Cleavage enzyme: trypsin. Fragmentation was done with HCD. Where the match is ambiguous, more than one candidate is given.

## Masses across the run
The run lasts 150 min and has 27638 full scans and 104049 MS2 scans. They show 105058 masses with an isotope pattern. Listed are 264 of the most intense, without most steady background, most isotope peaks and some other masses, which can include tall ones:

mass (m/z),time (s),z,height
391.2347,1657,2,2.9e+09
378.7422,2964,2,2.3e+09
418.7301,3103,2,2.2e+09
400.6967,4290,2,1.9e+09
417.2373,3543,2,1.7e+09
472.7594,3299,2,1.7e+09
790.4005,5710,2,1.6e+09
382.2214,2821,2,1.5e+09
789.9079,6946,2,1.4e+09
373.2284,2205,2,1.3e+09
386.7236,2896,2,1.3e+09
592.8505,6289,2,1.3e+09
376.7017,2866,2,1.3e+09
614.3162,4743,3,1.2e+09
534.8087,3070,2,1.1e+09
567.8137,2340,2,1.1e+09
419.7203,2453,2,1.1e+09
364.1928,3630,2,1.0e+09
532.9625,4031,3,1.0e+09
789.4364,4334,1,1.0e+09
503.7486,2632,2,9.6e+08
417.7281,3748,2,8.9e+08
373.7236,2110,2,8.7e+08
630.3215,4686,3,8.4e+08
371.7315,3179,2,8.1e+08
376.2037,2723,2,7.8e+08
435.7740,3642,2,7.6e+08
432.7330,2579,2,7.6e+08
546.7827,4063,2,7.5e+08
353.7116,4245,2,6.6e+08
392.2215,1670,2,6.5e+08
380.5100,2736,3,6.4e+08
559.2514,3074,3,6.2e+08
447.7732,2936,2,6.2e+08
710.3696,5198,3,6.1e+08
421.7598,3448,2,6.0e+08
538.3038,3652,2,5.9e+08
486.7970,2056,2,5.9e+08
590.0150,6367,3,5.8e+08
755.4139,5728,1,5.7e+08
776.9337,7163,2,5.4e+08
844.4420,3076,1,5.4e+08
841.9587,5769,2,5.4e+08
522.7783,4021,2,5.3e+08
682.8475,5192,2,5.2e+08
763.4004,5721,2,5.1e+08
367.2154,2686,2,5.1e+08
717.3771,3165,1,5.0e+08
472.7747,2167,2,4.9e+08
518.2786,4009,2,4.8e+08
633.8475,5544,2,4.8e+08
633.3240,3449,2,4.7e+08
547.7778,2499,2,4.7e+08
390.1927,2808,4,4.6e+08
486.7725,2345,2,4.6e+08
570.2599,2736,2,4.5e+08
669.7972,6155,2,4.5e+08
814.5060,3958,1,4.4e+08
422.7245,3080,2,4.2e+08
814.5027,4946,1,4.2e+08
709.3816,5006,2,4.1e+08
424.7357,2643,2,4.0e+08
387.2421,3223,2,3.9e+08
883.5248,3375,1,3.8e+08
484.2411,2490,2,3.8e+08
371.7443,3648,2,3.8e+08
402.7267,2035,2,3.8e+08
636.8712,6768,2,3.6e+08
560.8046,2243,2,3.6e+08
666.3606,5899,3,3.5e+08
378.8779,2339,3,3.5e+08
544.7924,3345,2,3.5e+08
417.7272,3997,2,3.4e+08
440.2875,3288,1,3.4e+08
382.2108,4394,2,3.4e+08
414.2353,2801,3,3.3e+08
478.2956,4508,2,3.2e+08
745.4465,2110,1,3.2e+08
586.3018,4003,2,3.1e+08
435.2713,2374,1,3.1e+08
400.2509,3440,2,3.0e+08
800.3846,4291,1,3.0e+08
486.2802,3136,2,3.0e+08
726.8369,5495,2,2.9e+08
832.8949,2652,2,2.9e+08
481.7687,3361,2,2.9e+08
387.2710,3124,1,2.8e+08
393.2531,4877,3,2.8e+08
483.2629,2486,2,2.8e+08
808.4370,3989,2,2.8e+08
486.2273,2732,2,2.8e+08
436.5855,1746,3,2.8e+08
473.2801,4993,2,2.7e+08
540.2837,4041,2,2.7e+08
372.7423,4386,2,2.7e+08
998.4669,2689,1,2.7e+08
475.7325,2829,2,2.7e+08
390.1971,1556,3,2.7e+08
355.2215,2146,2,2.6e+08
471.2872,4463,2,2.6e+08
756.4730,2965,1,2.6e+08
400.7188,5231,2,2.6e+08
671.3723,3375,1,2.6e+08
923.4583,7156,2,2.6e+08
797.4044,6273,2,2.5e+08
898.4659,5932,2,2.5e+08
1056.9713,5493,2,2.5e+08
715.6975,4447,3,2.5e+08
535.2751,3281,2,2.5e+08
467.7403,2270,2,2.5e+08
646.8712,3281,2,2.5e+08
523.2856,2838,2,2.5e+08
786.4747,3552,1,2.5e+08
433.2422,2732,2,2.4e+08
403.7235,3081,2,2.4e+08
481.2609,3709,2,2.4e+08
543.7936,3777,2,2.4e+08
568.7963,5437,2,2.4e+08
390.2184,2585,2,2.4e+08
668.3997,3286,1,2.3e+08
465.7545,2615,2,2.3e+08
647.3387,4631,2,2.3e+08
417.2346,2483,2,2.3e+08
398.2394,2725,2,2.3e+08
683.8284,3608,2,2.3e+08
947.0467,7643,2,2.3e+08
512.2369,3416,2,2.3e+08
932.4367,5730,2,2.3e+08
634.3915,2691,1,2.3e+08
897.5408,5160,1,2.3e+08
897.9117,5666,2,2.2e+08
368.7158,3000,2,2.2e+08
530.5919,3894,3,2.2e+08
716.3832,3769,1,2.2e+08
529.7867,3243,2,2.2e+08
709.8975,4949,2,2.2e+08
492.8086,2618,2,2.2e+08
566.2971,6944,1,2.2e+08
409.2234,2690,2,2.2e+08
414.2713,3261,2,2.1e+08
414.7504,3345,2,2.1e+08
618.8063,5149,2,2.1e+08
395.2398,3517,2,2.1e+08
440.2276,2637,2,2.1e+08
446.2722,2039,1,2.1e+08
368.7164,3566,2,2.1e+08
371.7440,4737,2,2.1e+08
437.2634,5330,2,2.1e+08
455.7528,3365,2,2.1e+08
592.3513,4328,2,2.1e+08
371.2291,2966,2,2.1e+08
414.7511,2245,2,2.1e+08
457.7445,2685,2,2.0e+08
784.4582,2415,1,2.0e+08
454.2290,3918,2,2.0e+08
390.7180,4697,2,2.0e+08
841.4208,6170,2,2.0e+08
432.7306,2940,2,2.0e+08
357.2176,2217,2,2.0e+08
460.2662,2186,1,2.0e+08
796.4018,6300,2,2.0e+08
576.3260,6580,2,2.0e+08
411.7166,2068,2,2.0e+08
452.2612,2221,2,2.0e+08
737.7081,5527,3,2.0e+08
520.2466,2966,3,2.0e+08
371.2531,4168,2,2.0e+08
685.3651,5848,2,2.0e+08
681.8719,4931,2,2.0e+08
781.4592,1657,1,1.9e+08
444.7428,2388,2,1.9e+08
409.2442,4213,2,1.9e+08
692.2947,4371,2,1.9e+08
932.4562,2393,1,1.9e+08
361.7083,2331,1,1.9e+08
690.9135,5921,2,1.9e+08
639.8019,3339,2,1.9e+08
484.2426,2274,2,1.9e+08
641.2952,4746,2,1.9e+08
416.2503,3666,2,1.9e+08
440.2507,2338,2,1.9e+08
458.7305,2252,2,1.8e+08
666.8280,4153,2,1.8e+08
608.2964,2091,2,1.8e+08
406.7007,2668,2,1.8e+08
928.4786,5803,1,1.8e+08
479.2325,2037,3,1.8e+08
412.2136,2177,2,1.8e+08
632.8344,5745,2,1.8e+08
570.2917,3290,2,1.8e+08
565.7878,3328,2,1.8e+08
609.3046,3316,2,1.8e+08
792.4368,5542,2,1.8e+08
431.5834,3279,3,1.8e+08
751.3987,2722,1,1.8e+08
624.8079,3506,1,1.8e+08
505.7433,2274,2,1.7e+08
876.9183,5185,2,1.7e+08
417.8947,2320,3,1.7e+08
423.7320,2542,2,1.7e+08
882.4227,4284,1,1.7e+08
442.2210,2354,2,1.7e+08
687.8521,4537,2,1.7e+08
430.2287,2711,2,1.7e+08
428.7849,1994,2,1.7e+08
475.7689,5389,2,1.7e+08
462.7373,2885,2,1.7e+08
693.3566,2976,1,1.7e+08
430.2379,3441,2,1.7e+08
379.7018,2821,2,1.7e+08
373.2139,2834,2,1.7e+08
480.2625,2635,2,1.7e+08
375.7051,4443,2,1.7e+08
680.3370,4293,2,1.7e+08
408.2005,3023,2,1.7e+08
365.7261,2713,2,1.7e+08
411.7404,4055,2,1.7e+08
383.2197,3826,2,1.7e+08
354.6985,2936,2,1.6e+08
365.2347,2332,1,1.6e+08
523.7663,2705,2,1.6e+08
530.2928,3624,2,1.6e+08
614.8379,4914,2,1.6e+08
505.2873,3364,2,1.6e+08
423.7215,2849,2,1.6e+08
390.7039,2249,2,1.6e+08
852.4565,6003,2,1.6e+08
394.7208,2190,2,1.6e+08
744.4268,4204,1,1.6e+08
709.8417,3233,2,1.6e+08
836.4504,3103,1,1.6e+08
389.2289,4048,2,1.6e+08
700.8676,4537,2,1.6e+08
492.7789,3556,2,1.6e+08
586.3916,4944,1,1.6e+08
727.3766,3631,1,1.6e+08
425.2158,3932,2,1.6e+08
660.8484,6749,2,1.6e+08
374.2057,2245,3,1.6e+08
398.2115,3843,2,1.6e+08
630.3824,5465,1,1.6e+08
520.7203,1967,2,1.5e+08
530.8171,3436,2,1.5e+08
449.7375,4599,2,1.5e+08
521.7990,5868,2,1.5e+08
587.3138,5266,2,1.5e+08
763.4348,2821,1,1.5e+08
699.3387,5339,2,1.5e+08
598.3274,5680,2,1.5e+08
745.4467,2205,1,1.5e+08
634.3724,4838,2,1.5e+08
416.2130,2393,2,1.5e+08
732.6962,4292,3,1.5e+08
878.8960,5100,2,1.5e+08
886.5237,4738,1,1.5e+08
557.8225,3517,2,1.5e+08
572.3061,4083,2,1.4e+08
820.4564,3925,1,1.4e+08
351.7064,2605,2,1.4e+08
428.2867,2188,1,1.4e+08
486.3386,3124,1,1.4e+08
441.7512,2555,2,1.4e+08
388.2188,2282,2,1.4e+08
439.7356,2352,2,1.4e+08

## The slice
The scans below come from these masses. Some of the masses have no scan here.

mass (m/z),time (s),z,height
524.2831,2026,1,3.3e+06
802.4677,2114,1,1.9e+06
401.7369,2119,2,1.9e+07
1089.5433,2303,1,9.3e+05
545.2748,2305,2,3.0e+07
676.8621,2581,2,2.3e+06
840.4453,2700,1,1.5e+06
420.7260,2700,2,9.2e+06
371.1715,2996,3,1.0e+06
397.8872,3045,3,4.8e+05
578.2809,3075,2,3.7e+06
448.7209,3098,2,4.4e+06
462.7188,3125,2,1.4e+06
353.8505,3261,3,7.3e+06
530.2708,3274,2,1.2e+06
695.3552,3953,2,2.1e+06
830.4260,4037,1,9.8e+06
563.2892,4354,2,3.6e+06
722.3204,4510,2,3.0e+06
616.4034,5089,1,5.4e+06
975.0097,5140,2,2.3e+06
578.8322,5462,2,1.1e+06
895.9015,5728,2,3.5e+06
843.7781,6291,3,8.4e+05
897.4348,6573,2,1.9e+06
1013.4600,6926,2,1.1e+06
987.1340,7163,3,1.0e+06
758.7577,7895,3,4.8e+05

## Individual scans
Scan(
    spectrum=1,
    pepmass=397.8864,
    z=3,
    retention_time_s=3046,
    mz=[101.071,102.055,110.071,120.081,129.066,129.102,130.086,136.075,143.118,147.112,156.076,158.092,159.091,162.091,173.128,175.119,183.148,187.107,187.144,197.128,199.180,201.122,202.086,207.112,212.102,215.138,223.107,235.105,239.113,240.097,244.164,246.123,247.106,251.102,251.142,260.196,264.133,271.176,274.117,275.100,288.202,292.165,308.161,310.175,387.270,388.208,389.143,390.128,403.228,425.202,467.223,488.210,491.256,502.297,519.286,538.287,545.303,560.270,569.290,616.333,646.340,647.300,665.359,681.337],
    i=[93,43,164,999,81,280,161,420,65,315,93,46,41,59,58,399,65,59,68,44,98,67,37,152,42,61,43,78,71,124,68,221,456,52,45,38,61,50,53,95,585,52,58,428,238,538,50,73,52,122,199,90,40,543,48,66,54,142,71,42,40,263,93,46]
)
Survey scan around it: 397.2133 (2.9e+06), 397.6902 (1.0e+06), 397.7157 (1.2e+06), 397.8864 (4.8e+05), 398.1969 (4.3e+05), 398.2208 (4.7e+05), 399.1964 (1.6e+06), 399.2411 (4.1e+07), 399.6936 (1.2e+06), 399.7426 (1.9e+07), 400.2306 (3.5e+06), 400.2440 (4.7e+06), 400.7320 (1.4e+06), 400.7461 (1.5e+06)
Best hit: LPHEVAEQLR
Probability correct: 0.95
Matched peaks: y1 +R (175.119), y2 +L (288.202), y4 +EQ (545.303), y5 +A (616.333), y8^2 +HEV (491.256), y1-NH3 (158.092), y2-NH3 (271.176), a2 (183.148), imm Q (101.071), imm E (102.055), imm H (110.071)

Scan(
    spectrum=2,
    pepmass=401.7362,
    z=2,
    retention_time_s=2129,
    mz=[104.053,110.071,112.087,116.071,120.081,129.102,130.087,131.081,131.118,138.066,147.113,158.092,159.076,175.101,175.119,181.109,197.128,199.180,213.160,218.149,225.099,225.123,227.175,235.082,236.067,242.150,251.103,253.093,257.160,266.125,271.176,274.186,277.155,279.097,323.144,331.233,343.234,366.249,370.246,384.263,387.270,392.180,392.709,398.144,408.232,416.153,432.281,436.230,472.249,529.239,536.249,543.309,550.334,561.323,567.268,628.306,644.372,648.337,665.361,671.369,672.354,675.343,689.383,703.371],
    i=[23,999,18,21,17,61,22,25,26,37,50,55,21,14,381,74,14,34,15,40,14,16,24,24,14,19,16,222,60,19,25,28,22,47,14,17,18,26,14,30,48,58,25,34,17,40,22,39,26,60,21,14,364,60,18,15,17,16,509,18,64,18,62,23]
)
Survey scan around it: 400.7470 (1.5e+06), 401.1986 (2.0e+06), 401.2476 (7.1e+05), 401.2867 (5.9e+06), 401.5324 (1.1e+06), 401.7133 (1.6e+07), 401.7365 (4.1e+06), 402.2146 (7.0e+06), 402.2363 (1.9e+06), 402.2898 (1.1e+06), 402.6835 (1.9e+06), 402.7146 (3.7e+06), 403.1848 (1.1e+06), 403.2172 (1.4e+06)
Best hit: IQETLAK
Probability correct: 0.90
Matched peaks: y1 +K (147.113), y2 +A (218.149), y3 +L (331.233), y4 +T (432.281), y5 +E (561.323), y6 +Q (689.383), b2 +IQ (242.150), y1-H2O (129.102), y1-NH3 (130.087), y5-H2O (543.309), y6-H2O (671.369), y6-NH3 (672.354), b2-NH3 (225.123)

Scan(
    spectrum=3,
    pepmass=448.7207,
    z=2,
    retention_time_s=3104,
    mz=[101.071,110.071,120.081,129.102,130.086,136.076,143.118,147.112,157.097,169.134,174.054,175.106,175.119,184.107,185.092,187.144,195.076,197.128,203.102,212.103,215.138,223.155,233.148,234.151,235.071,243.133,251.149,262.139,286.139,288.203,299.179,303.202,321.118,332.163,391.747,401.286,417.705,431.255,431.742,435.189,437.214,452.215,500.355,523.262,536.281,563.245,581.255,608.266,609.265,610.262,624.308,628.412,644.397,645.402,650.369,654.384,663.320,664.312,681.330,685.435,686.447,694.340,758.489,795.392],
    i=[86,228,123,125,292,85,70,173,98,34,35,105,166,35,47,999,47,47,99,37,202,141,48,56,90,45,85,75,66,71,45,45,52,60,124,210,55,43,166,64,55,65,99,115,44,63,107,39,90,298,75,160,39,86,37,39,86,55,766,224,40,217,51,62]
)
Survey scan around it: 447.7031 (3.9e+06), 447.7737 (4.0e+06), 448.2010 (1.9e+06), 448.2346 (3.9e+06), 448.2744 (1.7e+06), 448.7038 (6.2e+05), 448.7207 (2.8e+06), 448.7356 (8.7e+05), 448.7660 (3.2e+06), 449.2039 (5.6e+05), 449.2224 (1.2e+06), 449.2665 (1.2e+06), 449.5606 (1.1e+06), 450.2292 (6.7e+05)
Best hit: TTLEW[Trp->Kynurenin]DK
Probability correct: 0.90
Matched peaks: y1 +K (147.112), y2 +D (262.139), y3 +W[Trp->Kynurenin] (452.215), y4 +E (581.255), y5 +L (694.340), y6 +T (795.392), b2 +TT (203.102), y1-H2O (129.102), y1-NH3 (130.086), y3-NH3 (435.189), y4-H2O (563.245), b2-H2O (185.092), a2 (175.106)

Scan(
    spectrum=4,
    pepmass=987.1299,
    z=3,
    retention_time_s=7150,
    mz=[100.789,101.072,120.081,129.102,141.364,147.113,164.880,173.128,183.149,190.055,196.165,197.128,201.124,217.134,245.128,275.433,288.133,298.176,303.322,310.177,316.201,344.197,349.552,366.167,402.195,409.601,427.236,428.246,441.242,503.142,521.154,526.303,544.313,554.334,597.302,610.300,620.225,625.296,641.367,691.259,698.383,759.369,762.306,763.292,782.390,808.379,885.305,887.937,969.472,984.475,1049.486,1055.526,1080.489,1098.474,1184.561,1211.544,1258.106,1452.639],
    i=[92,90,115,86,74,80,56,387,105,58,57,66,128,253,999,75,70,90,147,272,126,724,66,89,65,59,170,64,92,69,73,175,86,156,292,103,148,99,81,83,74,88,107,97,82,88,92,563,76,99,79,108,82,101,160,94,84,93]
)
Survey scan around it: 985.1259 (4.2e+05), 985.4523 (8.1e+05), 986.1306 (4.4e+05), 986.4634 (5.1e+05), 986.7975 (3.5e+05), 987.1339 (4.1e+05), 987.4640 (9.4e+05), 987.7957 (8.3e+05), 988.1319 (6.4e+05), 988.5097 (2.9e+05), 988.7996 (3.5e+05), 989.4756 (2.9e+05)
Best hit: unassigned

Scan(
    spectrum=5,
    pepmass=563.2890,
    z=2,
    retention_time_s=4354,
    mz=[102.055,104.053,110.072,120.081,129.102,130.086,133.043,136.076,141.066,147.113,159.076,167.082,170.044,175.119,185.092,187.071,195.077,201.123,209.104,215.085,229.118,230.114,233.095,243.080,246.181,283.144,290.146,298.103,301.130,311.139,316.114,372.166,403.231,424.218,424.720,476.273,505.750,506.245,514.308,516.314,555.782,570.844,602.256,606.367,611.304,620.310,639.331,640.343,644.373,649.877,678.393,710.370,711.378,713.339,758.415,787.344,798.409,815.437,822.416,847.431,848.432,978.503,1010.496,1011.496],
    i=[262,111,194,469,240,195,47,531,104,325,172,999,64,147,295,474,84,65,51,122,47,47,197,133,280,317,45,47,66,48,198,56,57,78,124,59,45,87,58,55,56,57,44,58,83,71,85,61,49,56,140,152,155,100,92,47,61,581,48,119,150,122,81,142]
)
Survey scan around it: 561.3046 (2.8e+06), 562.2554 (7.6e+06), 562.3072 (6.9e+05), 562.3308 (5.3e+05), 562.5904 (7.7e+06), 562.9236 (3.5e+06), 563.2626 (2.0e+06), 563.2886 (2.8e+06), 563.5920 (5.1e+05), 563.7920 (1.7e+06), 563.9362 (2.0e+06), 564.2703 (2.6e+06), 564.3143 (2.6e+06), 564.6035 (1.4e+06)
Best hit: FYGNQLIDR
Probability correct: 0.99
Matched peaks: y1 +R (175.119), y2 +D (290.146), y3 +I (403.231), y4 +L (516.314), y5 +Q (644.373), y6 +N (758.415), y7 +G (815.437), y8 +Y (978.503), b2 +FY (311.139), y7-NH3 (798.409), a2 (283.144), imm F (120.081), imm Y (136.076)

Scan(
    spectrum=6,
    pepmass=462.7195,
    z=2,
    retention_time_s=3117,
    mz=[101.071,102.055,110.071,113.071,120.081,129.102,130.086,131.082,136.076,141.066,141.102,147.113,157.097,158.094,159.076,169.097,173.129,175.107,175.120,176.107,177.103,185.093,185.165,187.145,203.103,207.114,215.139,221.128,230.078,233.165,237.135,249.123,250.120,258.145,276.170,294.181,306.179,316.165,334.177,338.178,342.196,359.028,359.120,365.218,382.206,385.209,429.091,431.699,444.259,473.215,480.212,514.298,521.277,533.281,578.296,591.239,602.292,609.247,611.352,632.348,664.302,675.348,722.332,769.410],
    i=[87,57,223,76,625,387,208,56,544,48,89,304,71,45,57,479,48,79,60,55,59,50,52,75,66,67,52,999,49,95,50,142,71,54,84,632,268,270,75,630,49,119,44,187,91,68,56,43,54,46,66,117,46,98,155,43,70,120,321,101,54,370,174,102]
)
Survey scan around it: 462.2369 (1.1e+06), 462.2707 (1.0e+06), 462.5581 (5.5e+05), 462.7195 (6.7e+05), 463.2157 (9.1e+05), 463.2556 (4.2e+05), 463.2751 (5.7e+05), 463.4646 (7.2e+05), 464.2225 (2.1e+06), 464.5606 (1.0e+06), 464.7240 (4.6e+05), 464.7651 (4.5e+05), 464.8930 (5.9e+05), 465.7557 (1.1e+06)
Best hit: TTLEW[Dioxidation]DK
Probability correct: 0.40
Matched peaks: y1 +K (147.113), y3 +W[Dioxidation]D (480.212), y4 +E (609.247), y5 +L (722.332), b2 +TT (203.103), y1-H2O (129.102), y1-NH3 (130.086), y4-H2O (591.239), b2-H2O (185.093), a2 (175.107), imm E (102.055)

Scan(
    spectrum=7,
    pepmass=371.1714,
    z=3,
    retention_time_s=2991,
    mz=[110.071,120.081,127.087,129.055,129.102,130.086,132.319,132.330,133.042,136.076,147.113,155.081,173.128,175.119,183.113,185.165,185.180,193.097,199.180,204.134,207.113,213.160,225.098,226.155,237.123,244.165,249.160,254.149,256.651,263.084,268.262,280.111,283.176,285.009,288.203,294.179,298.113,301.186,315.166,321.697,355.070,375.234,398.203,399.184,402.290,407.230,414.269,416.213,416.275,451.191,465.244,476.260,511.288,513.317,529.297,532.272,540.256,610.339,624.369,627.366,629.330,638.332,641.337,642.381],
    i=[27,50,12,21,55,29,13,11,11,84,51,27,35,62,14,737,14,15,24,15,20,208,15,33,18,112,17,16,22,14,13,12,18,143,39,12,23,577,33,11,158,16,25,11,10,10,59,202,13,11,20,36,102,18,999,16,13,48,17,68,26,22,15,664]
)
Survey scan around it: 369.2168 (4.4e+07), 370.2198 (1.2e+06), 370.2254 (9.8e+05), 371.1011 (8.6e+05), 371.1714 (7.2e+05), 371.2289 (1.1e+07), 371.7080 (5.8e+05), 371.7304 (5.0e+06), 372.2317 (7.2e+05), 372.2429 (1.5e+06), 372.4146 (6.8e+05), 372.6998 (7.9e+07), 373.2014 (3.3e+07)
Best hit: C[Carbamidomethyl]FYEHLSR
Probability correct: 0.70
Matched peaks: y1 +R (175.119), y3 +LS (375.234), y4^2 +H (256.651), y5 +E (641.337), a1 (133.042), a2 (280.111), imm H (110.071), imm F (120.081), imm Y (136.076)
Likely also present: VLIDGPK, charge 2, m/z 371.23; its peaks: y1 (147.113), b2 (213.160), y2 (244.165), y3 (301.186), y4 (416.213), y5 (529.297), y6 (642.381)

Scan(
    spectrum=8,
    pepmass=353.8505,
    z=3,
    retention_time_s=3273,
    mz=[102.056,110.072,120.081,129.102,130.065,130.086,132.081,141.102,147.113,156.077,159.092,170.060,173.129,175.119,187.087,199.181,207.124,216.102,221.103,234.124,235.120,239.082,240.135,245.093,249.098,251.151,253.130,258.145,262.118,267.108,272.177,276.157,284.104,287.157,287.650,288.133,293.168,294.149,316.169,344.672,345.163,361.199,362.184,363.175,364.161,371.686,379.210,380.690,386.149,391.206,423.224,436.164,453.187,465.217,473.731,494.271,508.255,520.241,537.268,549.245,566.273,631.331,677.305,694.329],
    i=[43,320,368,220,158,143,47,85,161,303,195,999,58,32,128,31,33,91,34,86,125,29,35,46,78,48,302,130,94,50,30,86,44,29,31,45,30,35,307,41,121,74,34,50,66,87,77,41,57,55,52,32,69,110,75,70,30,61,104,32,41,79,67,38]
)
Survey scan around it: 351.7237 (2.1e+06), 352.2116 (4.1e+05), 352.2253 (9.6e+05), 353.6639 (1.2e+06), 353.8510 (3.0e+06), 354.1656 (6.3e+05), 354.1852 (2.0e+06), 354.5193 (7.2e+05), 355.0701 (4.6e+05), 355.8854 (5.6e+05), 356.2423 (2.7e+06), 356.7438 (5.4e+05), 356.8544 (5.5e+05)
Best hit: IWEHLQPH
Probability correct: 0.99
Matched peaks: y1 +H (156.077), y2 +P (253.130), y4 +LQ (494.271), y5 +H (631.331), y5^2 (316.169), y6^2 +E (380.690), y7^2 +W (473.731), b4 (566.273), y2-H2O (235.120), y3-H2O (363.175), y3-NH3 (364.161), y6-H2O^2 (371.686), y7-NH3^2 (465.217), a2 (272.177), internal HLQ (379.210), internal WEH (453.187), internal EHLQ (508.255), imm E (102.056), imm H (110.072), imm W (159.092)

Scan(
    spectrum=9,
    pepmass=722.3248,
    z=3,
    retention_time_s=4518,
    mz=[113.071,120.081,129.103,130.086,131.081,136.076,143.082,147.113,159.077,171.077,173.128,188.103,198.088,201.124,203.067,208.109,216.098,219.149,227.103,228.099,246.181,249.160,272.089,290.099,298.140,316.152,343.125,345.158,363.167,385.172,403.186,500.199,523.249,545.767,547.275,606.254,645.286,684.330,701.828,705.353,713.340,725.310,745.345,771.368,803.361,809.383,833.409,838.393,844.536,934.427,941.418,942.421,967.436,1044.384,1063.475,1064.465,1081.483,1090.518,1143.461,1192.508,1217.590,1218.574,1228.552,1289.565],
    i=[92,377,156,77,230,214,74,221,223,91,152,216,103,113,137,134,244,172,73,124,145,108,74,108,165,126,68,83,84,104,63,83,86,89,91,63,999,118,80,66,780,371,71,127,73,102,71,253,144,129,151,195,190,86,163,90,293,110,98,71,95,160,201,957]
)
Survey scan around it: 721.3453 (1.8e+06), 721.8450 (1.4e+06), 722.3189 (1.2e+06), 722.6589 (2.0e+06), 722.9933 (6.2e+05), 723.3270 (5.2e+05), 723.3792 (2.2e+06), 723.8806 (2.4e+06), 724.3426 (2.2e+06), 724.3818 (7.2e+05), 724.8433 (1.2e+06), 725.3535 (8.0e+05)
Best hit: GTSDSLDSIPEEYSHGDEVK
Probability correct: 0.99
Matched peaks: y1 +K (147.113), y2 +V (246.181), y5 +GDE (547.275), y6 +H (684.330), y7 +S (771.368), y8 +Y (934.427), y9 +E (1063.475), y10 +E (1192.508), y11 +P (1289.565), y11^2 (645.286), y12^2 +I (701.828), y13^2 +S (745.345), b2 +GT (159.077), y1-H2O (129.103), y1-NH3 (130.086), b3-H2O (228.099), b4-H2O (343.125), a2 (131.081), internal SDS-H2O (272.089), internal SDS (290.099), internal DSL-H2O (298.140), internal DSL (316.152), internal SDSL (403.186), imm Y (136.076)
Likely also present: NTFNEISDDNFK, charge 2, m/z 722.32; its peaks: b2 (216.098), b3 (363.167), y4 (523.249), b5 (606.254), y6 (725.310), y7 (838.393), y8 (967.436), y9 (1081.483), y10 (1228.552)

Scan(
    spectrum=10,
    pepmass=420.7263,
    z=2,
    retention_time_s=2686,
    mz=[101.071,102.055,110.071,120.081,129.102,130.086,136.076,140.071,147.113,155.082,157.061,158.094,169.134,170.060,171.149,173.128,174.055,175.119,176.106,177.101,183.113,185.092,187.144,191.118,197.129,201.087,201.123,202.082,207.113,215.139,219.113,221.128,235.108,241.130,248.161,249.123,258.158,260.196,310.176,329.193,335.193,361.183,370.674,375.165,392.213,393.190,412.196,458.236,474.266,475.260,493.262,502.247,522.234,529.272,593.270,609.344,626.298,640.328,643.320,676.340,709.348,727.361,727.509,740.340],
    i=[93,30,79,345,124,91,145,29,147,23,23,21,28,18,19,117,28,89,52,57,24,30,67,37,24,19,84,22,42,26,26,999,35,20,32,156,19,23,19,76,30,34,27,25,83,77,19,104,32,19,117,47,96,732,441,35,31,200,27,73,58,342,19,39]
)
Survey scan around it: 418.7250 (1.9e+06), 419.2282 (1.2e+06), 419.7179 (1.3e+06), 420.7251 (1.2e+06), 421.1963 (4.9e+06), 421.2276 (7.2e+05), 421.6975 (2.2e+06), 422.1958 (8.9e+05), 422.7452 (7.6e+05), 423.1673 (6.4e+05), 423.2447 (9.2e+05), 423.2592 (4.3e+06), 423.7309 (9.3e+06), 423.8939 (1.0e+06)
Best hit: ISFTGSTK
Probability correct: 0.99
Matched peaks: y1 +K (147.113), y2 +T (248.161), y3 +S (335.193), y4 +G (392.213), y5 +T (493.262), y6 +F (640.328), y7 +S (727.361), b2 +IS (201.123), y1-H2O (129.102), y1-NH3 (130.086), y7-H2O (709.348), b2-H2O (183.113), a2 (173.128), imm F (120.081)

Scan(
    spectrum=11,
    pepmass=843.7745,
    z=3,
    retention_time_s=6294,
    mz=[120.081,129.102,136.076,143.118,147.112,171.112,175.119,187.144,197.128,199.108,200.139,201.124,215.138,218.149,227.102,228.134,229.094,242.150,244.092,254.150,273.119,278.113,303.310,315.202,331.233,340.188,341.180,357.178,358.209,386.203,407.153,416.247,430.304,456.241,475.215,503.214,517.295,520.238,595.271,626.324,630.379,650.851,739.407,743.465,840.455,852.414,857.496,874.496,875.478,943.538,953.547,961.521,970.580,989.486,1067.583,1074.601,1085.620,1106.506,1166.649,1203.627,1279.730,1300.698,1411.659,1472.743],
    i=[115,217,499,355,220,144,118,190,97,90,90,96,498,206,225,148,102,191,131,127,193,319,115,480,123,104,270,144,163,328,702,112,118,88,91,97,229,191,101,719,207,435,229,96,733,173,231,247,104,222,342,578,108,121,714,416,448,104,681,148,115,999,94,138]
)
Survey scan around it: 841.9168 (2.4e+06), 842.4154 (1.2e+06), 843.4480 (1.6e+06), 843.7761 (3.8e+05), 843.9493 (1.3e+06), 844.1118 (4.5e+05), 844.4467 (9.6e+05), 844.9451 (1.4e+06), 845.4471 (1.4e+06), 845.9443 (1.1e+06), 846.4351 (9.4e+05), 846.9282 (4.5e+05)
Best hit: GIYDKPSDLNNNLDLNLITTPAK
Probability correct: 0.99
Matched peaks: y1 +K (147.112), y2 +A (218.149), y3 +P (315.202), y4 +T (416.247), y5 +T (517.295), y6 +I (630.379), y7 +L (743.465), y8 +N (857.496), y9 +L (970.580), y10 +D (1085.620), b2 +GI (171.112), b9 (989.486), y1-H2O (129.102), y2-H2O (200.139), y2-NH3 (201.124), a2 (143.118), internal DKP (341.180), internal NLDL (456.241), imm Y (136.076)

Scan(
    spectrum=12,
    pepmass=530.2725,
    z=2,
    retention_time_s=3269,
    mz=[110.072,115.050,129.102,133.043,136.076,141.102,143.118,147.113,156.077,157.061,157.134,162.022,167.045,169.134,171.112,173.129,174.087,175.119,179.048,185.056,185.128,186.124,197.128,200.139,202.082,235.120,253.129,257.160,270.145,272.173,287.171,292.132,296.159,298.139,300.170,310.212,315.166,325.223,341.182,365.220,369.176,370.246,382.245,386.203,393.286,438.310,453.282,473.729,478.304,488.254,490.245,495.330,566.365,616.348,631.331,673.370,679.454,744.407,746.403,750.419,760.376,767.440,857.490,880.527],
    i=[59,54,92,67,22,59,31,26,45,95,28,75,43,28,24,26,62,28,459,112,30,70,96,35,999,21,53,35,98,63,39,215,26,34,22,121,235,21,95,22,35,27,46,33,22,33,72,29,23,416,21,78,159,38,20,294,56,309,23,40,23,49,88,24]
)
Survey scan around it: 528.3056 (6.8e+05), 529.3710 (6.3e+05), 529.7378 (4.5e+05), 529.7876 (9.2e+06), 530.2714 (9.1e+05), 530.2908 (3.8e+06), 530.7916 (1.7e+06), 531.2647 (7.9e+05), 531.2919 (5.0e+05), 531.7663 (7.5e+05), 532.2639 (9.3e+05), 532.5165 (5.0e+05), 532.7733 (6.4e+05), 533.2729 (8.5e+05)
The same neutral mass as scan 8, at another charge and at about the same time. Recurring here: scan 8's y1, y2, y5 and y7^2.
Best hit: IWEHLQPH
Probability correct: 0.60
Matched peaks: y1 +H (156.077), y2 +P (253.129), y5 +HLQ (631.331), y6 +E (760.376), y7^2 +W (473.729), b2 +IW (300.170), y2-H2O (235.120), a2 (272.173), imm H (110.072)

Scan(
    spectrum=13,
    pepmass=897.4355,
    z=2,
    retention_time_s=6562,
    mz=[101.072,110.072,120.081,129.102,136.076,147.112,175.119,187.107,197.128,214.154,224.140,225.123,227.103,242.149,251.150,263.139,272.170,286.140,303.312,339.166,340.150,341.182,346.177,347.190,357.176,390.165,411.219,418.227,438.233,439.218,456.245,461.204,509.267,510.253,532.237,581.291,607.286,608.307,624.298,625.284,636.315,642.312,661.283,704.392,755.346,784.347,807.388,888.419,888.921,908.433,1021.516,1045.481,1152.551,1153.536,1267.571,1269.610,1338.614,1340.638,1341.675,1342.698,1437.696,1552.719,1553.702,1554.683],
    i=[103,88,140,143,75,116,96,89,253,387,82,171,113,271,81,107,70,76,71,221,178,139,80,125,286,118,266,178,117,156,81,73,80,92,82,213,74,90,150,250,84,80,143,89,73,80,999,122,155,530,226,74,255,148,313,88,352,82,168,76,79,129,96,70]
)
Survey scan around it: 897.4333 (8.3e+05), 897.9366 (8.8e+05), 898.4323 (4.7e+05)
Best hit: QLDVADMLTPEYAAEK
Probability correct: 0.99
Matched peaks: y1 +K (147.112), y3 +AE (347.190), y4 +A (418.227), y5 +Y (581.291), y7 +PE (807.388), y8 +T (908.433), y9 +L (1021.516), y10 +M (1152.551), y11 +D (1267.571), y12 +A (1338.614), y13 +V (1437.696), y14 +D (1552.719), b2 +QL (242.149), b3 +D (357.176), b4 +V (456.245), b6 +AD (642.312), y1-H2O (129.102), b2-H2O (224.140), b2-NH3 (225.123), b3-H2O (339.166), b3-NH3 (340.150), b4-H2O (438.233), b4-NH3 (439.218), b5-H2O (509.267), b5-NH3 (510.253), b6-H2O (624.298), b6-NH3 (625.284), b7-H2O (755.346), a1 (101.072), a2 (214.154), p-H2O^2 (888.419), p-NH3^2 (888.921), internal PE (227.103), internal DVA (286.140), internal MLT (346.177), internal PEY (390.165), internal DMLT (461.204), internal PEYAA (532.237), internal PEYAAE (661.283), imm Y (136.076)

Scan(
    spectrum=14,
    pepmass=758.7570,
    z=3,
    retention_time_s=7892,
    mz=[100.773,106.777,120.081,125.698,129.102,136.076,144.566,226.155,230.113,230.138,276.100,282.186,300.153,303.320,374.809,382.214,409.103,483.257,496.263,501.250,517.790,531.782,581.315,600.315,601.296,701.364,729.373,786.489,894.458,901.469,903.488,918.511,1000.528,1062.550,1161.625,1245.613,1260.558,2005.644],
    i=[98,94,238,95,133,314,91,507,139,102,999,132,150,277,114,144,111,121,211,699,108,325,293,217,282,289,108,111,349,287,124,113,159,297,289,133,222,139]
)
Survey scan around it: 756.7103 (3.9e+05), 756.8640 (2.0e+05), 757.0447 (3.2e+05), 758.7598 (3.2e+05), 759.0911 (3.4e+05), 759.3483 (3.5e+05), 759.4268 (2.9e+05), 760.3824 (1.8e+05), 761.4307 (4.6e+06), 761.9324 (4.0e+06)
Best hit: GPISQPSINPAVLVSLTVPKPC[Carbamidomethyl]
Probability correct: 0.90
Matched peaks: y2 +PC[Carbamidomethyl] (276.100), y4 +PK (501.250), y5 +V (600.315), y6 +T (701.364), y8 +SL (901.469), b5 (483.257), b9 (894.458), b11 +PA (1062.550), b12 +V (1161.625), internal PK (226.155)

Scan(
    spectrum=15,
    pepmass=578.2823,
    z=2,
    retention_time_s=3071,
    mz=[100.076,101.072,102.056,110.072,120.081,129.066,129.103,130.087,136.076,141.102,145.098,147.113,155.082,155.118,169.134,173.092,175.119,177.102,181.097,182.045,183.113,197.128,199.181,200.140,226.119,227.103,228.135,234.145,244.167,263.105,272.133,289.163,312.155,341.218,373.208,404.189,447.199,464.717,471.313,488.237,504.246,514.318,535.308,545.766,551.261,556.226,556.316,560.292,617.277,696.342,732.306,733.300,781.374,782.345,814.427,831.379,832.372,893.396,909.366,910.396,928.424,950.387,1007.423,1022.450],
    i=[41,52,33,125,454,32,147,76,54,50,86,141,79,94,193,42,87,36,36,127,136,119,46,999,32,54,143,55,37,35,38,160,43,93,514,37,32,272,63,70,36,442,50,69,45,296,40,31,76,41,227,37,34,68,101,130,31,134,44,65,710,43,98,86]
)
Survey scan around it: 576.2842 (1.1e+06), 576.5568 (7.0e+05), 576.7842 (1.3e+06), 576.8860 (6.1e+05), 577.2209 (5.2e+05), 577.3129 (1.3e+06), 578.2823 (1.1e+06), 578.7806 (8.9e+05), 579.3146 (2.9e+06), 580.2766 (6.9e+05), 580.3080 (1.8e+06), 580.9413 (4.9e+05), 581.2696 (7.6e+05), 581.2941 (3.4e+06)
Best hit: NIPVDEDPEK
Probability correct: 0.99
Matched peaks: y1 +K (147.113), y3 +PE (373.208), y4 +D (488.237), y5 +E (617.277), y6 +D (732.306), y7 +V (831.379), y8 +P (928.424), y8^2 (464.717), b2 +NI (228.135), y1-H2O (129.103), y1-NH3 (130.087), a2 (200.140), internal PV-CO (169.134), internal PV (197.128), internal PE (227.103), internal PVD (312.155), internal PVDED (556.226), imm E (102.056)

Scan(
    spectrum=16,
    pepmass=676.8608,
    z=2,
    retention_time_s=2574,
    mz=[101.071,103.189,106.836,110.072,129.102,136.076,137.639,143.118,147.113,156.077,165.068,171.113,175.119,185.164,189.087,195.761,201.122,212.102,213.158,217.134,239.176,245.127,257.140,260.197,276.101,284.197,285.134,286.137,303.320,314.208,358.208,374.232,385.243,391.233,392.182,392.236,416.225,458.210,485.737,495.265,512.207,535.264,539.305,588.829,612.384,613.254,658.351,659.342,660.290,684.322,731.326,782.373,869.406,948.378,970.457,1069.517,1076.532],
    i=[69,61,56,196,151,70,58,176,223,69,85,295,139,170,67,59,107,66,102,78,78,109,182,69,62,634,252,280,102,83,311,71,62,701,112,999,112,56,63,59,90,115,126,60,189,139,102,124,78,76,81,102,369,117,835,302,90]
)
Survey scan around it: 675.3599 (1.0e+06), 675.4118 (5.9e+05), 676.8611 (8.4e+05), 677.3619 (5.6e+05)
Best hit: GILVTSESAHPNK
Probability correct: 0.99
Matched peaks: y1 +K (147.113), y3 +PN (358.208), y4 +H (495.265), y7 +ESA (782.373), y8 +S (869.406), y9 +T (970.457), y9^2 (485.737), y10 +V (1069.517), y10^2 (535.264), b2 +GI (171.113), b3 +L (284.197), y1-H2O (129.102), a2 (143.118), internal LVT (314.208), imm H (110.072)

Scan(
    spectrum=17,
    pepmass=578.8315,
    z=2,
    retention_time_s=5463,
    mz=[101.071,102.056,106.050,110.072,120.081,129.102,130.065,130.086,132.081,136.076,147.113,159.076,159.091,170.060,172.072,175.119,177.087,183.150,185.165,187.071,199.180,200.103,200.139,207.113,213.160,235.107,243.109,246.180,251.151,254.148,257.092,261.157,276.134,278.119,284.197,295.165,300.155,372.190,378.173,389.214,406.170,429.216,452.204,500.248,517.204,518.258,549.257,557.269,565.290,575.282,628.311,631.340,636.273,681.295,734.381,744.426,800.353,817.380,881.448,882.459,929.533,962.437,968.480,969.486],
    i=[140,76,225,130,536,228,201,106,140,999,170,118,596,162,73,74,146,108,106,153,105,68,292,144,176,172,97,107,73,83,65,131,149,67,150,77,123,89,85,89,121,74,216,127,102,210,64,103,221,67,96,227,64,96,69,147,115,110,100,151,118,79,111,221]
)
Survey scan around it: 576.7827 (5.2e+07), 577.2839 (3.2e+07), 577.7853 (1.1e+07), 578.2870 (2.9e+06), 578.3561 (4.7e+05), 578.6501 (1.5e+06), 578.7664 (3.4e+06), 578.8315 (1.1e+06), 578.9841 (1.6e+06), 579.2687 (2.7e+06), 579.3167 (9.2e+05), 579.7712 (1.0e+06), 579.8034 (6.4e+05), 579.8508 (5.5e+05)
Best hit: NLDNDVLLIK
Probability correct: 0.60
Matched peaks: y1 +K (147.113), y8 (929.533), y1-H2O (129.102), y1-NH3 (130.086), a2 (200.139)
Likely also present: WQHIPLSQLIEQNK, charge 3, m/z 578.65; its peaks: y2 (261.157), y3 (389.214), b3 (452.204), y4 (518.258), b4 (565.290), y5 (631.340), y6 (744.426)

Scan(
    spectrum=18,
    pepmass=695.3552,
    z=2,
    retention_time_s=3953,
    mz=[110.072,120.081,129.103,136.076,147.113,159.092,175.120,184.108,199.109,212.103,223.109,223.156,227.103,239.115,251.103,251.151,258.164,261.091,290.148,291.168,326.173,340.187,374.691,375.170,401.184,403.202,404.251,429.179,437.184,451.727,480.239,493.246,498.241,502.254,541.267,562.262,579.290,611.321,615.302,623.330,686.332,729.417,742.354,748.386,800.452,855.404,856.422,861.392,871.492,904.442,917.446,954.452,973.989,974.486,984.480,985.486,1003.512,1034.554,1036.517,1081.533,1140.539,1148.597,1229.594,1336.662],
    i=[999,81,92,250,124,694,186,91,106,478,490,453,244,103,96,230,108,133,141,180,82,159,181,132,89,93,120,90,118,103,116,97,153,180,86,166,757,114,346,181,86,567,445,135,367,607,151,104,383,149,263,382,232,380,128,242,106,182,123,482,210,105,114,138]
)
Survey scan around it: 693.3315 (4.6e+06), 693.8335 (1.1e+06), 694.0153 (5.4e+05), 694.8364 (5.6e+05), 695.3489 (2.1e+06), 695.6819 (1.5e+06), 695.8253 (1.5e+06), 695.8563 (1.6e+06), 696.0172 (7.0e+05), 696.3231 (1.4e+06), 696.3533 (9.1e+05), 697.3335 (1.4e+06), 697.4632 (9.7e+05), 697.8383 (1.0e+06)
Best hit: GSPNYAAPEVISGK
Probability correct: 0.99
Matched peaks: y1 +K (147.113), y3 +SG (291.168), y4 +I (404.251), y7 +PEV (729.417), y8 +A (800.452), y9 +A (871.492), y10 +Y (1034.554), y11 +N (1148.597), y12^2 +P (623.330), y1-H2O (129.103), b11-H2O (1081.533), imm Y (136.076)

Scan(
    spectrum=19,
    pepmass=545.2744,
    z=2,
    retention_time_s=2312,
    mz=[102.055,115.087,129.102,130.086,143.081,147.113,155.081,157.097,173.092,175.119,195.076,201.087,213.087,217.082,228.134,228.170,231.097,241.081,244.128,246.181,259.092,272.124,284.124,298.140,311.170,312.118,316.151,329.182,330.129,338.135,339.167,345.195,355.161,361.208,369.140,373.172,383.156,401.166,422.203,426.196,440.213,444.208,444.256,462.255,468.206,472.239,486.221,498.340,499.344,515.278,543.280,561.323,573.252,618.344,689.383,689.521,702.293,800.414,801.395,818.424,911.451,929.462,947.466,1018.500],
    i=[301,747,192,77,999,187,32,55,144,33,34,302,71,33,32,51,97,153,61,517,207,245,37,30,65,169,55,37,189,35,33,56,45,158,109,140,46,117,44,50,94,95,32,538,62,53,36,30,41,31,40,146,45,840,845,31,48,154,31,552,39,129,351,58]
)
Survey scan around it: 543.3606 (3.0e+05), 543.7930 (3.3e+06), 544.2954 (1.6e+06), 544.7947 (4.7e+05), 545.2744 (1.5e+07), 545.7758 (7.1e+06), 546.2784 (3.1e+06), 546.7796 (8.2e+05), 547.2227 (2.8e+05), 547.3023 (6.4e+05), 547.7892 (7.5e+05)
Best hit: AAEEAGVTDVK
Probability correct: 0.99
Matched peaks: y1 +K (147.113), y2 +V (246.181), y3 +D (361.208), y4 +T (462.255), y5 +V (561.323), y6 +G (618.344), y7 +A (689.383), y7^2 (345.195), y8 +E (818.424), y9 +E (947.466), y10 +A (1018.500), b2 +AA (143.081), b3 +E (272.124), b4 +E (401.166), y1-H2O (129.102), y1-NH3 (130.086), y2-H2O (228.170), y8-H2O (800.414), y8-NH3 (801.395), y9-H2O (929.462), b4-H2O (383.156), a2 (115.087), a3 (244.128), a4 (373.172), internal GV (157.097), internal AE-CO (173.092), internal AE (201.087), internal TD (217.082), internal AGV (228.134), internal EE-CO (231.097), internal EE-H2O (241.081), internal EE (259.092), internal VTD-H2O (298.140), internal AEE-H2O (312.118), internal VTD (316.151), internal AGVT (329.182), internal AEE (330.129), imm E (102.055)

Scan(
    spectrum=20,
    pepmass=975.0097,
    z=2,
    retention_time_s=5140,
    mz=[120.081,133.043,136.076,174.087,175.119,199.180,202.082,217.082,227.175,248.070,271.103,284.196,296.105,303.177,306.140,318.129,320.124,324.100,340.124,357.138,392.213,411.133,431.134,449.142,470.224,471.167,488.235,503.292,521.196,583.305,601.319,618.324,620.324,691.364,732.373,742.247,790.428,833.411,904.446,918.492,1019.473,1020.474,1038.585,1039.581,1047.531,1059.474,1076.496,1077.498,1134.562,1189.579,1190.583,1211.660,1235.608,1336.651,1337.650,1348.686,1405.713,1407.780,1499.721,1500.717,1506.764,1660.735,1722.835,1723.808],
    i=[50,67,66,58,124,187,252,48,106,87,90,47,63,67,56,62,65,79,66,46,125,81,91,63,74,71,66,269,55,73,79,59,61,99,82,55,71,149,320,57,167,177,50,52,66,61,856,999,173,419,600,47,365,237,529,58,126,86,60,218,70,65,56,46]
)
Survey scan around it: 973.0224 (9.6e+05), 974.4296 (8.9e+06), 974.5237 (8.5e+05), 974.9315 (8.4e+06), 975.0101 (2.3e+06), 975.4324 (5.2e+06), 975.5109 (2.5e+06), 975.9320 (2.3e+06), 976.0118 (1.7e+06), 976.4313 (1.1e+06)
Best hit: IISETGITSEQVADISSAK
Probability correct: 0.99
Matched peaks: y4 (392.213), y6 +DI (620.324), y7 +A (691.364), y8 +V (790.428), y9 +Q (918.492), y10 +E (1047.531), y11 +S (1134.562), y12 +T (1235.608), y13 +I (1348.686), y14 +G (1405.713), y15 +T (1506.764), y17 +SE (1722.835), b2 +II (227.175), b6 (601.319), b6-H2O (583.305), a2 (199.180)

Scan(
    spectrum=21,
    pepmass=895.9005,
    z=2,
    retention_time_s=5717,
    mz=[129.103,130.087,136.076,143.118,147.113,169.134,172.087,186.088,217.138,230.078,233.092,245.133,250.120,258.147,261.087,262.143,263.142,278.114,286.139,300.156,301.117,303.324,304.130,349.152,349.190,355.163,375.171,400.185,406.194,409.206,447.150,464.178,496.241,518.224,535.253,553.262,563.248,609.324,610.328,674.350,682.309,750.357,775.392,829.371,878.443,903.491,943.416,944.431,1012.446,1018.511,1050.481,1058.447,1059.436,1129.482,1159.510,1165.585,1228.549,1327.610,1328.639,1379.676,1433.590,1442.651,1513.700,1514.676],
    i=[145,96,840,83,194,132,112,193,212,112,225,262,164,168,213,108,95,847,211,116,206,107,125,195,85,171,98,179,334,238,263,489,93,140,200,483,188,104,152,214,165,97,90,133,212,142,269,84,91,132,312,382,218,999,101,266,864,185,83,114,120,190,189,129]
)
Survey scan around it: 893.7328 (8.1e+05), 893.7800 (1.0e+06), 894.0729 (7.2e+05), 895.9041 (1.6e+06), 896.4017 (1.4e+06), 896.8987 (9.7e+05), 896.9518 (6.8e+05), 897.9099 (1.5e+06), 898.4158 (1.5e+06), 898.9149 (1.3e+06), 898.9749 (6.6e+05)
Best hit: YNADVVADNFEFGSDK
Probability correct: 0.99
Matched peaks: y1 +K (147.113), y2 +D (262.143), y4 +GS (406.194), y5 +F (553.262), y6 +E (682.309), y7 +F (829.371), y8 +N (943.416), y9 +D (1058.447), y10 +A (1129.482), y11 +V (1228.549), y12 +V (1327.610), y14 +AD (1513.700), b2 +YN (278.114), b3 +A (349.152), b4 +D (464.178), b5 +V (563.248), y1-H2O (129.103), y1-NH3 (130.087), y5-H2O (535.253), b2-NH3 (261.087), b4-NH3 (447.150), a2 (250.120), internal NA (186.088), internal DN (230.078), internal ADV (286.139), internal NAD (301.117), internal NADV (400.185), imm Y (136.076)

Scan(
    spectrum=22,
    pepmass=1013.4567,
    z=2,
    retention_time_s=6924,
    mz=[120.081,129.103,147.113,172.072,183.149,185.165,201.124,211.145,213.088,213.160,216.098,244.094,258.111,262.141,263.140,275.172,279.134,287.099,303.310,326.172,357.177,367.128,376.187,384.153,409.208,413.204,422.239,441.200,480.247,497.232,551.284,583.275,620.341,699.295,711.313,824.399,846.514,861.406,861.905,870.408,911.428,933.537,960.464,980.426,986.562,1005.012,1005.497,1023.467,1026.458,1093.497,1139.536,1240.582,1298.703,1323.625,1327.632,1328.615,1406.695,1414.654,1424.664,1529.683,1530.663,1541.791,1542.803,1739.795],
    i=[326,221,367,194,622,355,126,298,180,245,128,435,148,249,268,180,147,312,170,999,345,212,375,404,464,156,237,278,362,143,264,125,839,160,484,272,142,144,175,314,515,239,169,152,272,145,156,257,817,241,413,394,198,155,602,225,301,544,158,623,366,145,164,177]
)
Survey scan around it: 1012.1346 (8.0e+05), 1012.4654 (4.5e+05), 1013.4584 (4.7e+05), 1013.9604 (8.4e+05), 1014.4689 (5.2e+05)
Best hit: GNDPIDSSTIDSLC[Carbamidomethyl]AAFDK
Probability correct: 0.99
Matched peaks: y1 +K (147.113), y2 +D (262.141), y3 +F (409.208), y4 +A (480.247), y5 +A (551.284), y6 +C[Carbamidomethyl] (711.313), y7 +L (824.399), y8 +S (911.428), y9 +D (1026.458), y10 +I (1139.536), y11 +T (1240.582), y12 +S (1327.632), y13 +S (1414.654), y14 +D (1529.683), y16^2 +PI (870.408), b2 +GN (172.072), b3 +D (287.099), b4 +P (384.153), b5 +I (497.232), b7 +DS (699.295), y1-H2O (129.103), y16-H2O^2 (861.406), y16-NH3^2 (861.905), b4-NH3 (367.128), internal PI-CO (183.149), internal SL (201.124), internal PI (211.145), internal DP (213.088), internal DPI (326.172), internal PIDS (413.204), internal DPID (441.200), imm F (120.081)

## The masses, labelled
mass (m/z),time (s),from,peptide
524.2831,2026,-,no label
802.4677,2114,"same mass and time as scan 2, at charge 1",IQETLAK
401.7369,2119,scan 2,IQETLAK
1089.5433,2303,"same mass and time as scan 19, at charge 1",AAEEAGVTDVK
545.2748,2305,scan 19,AAEEAGVTDVK
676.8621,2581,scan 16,GILVTSESAHPNK
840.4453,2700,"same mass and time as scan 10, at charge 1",ISFTGSTK
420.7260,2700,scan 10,ISFTGSTK
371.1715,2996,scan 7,C[Carbamidomethyl]FYEHLSR (uncertain)
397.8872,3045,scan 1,LPHEVAEQLR
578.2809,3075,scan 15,NIPVDEDPEK
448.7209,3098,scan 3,TTLEW[Trp->Kynurenin]DK
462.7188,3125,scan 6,TTLEW[Dioxidation]DK (only a guess)
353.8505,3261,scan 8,IWEHLQPH
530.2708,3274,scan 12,IWEHLQPH (uncertain)
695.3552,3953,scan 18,GSPNYAAPEVISGK
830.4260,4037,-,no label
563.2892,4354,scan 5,FYGNQLIDR
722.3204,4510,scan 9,GTSDSLDSIPEEYSHGDEVK
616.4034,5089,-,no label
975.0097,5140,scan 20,IISETGITSEQVADISSAK
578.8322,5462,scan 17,NLDNDVLLIK (uncertain)
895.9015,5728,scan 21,YNADVVADNFEFGSDK
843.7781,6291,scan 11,GIYDKPSDLNNNLDLNLITTPAK
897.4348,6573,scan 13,QLDVADMLTPEYAAEK
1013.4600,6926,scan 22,GNDPIDSSTIDSLC[Carbamidomethyl]AAFDK
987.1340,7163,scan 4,no label
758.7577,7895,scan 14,GPISQPSINPAVLVSLTVPKPC[Carbamidomethyl]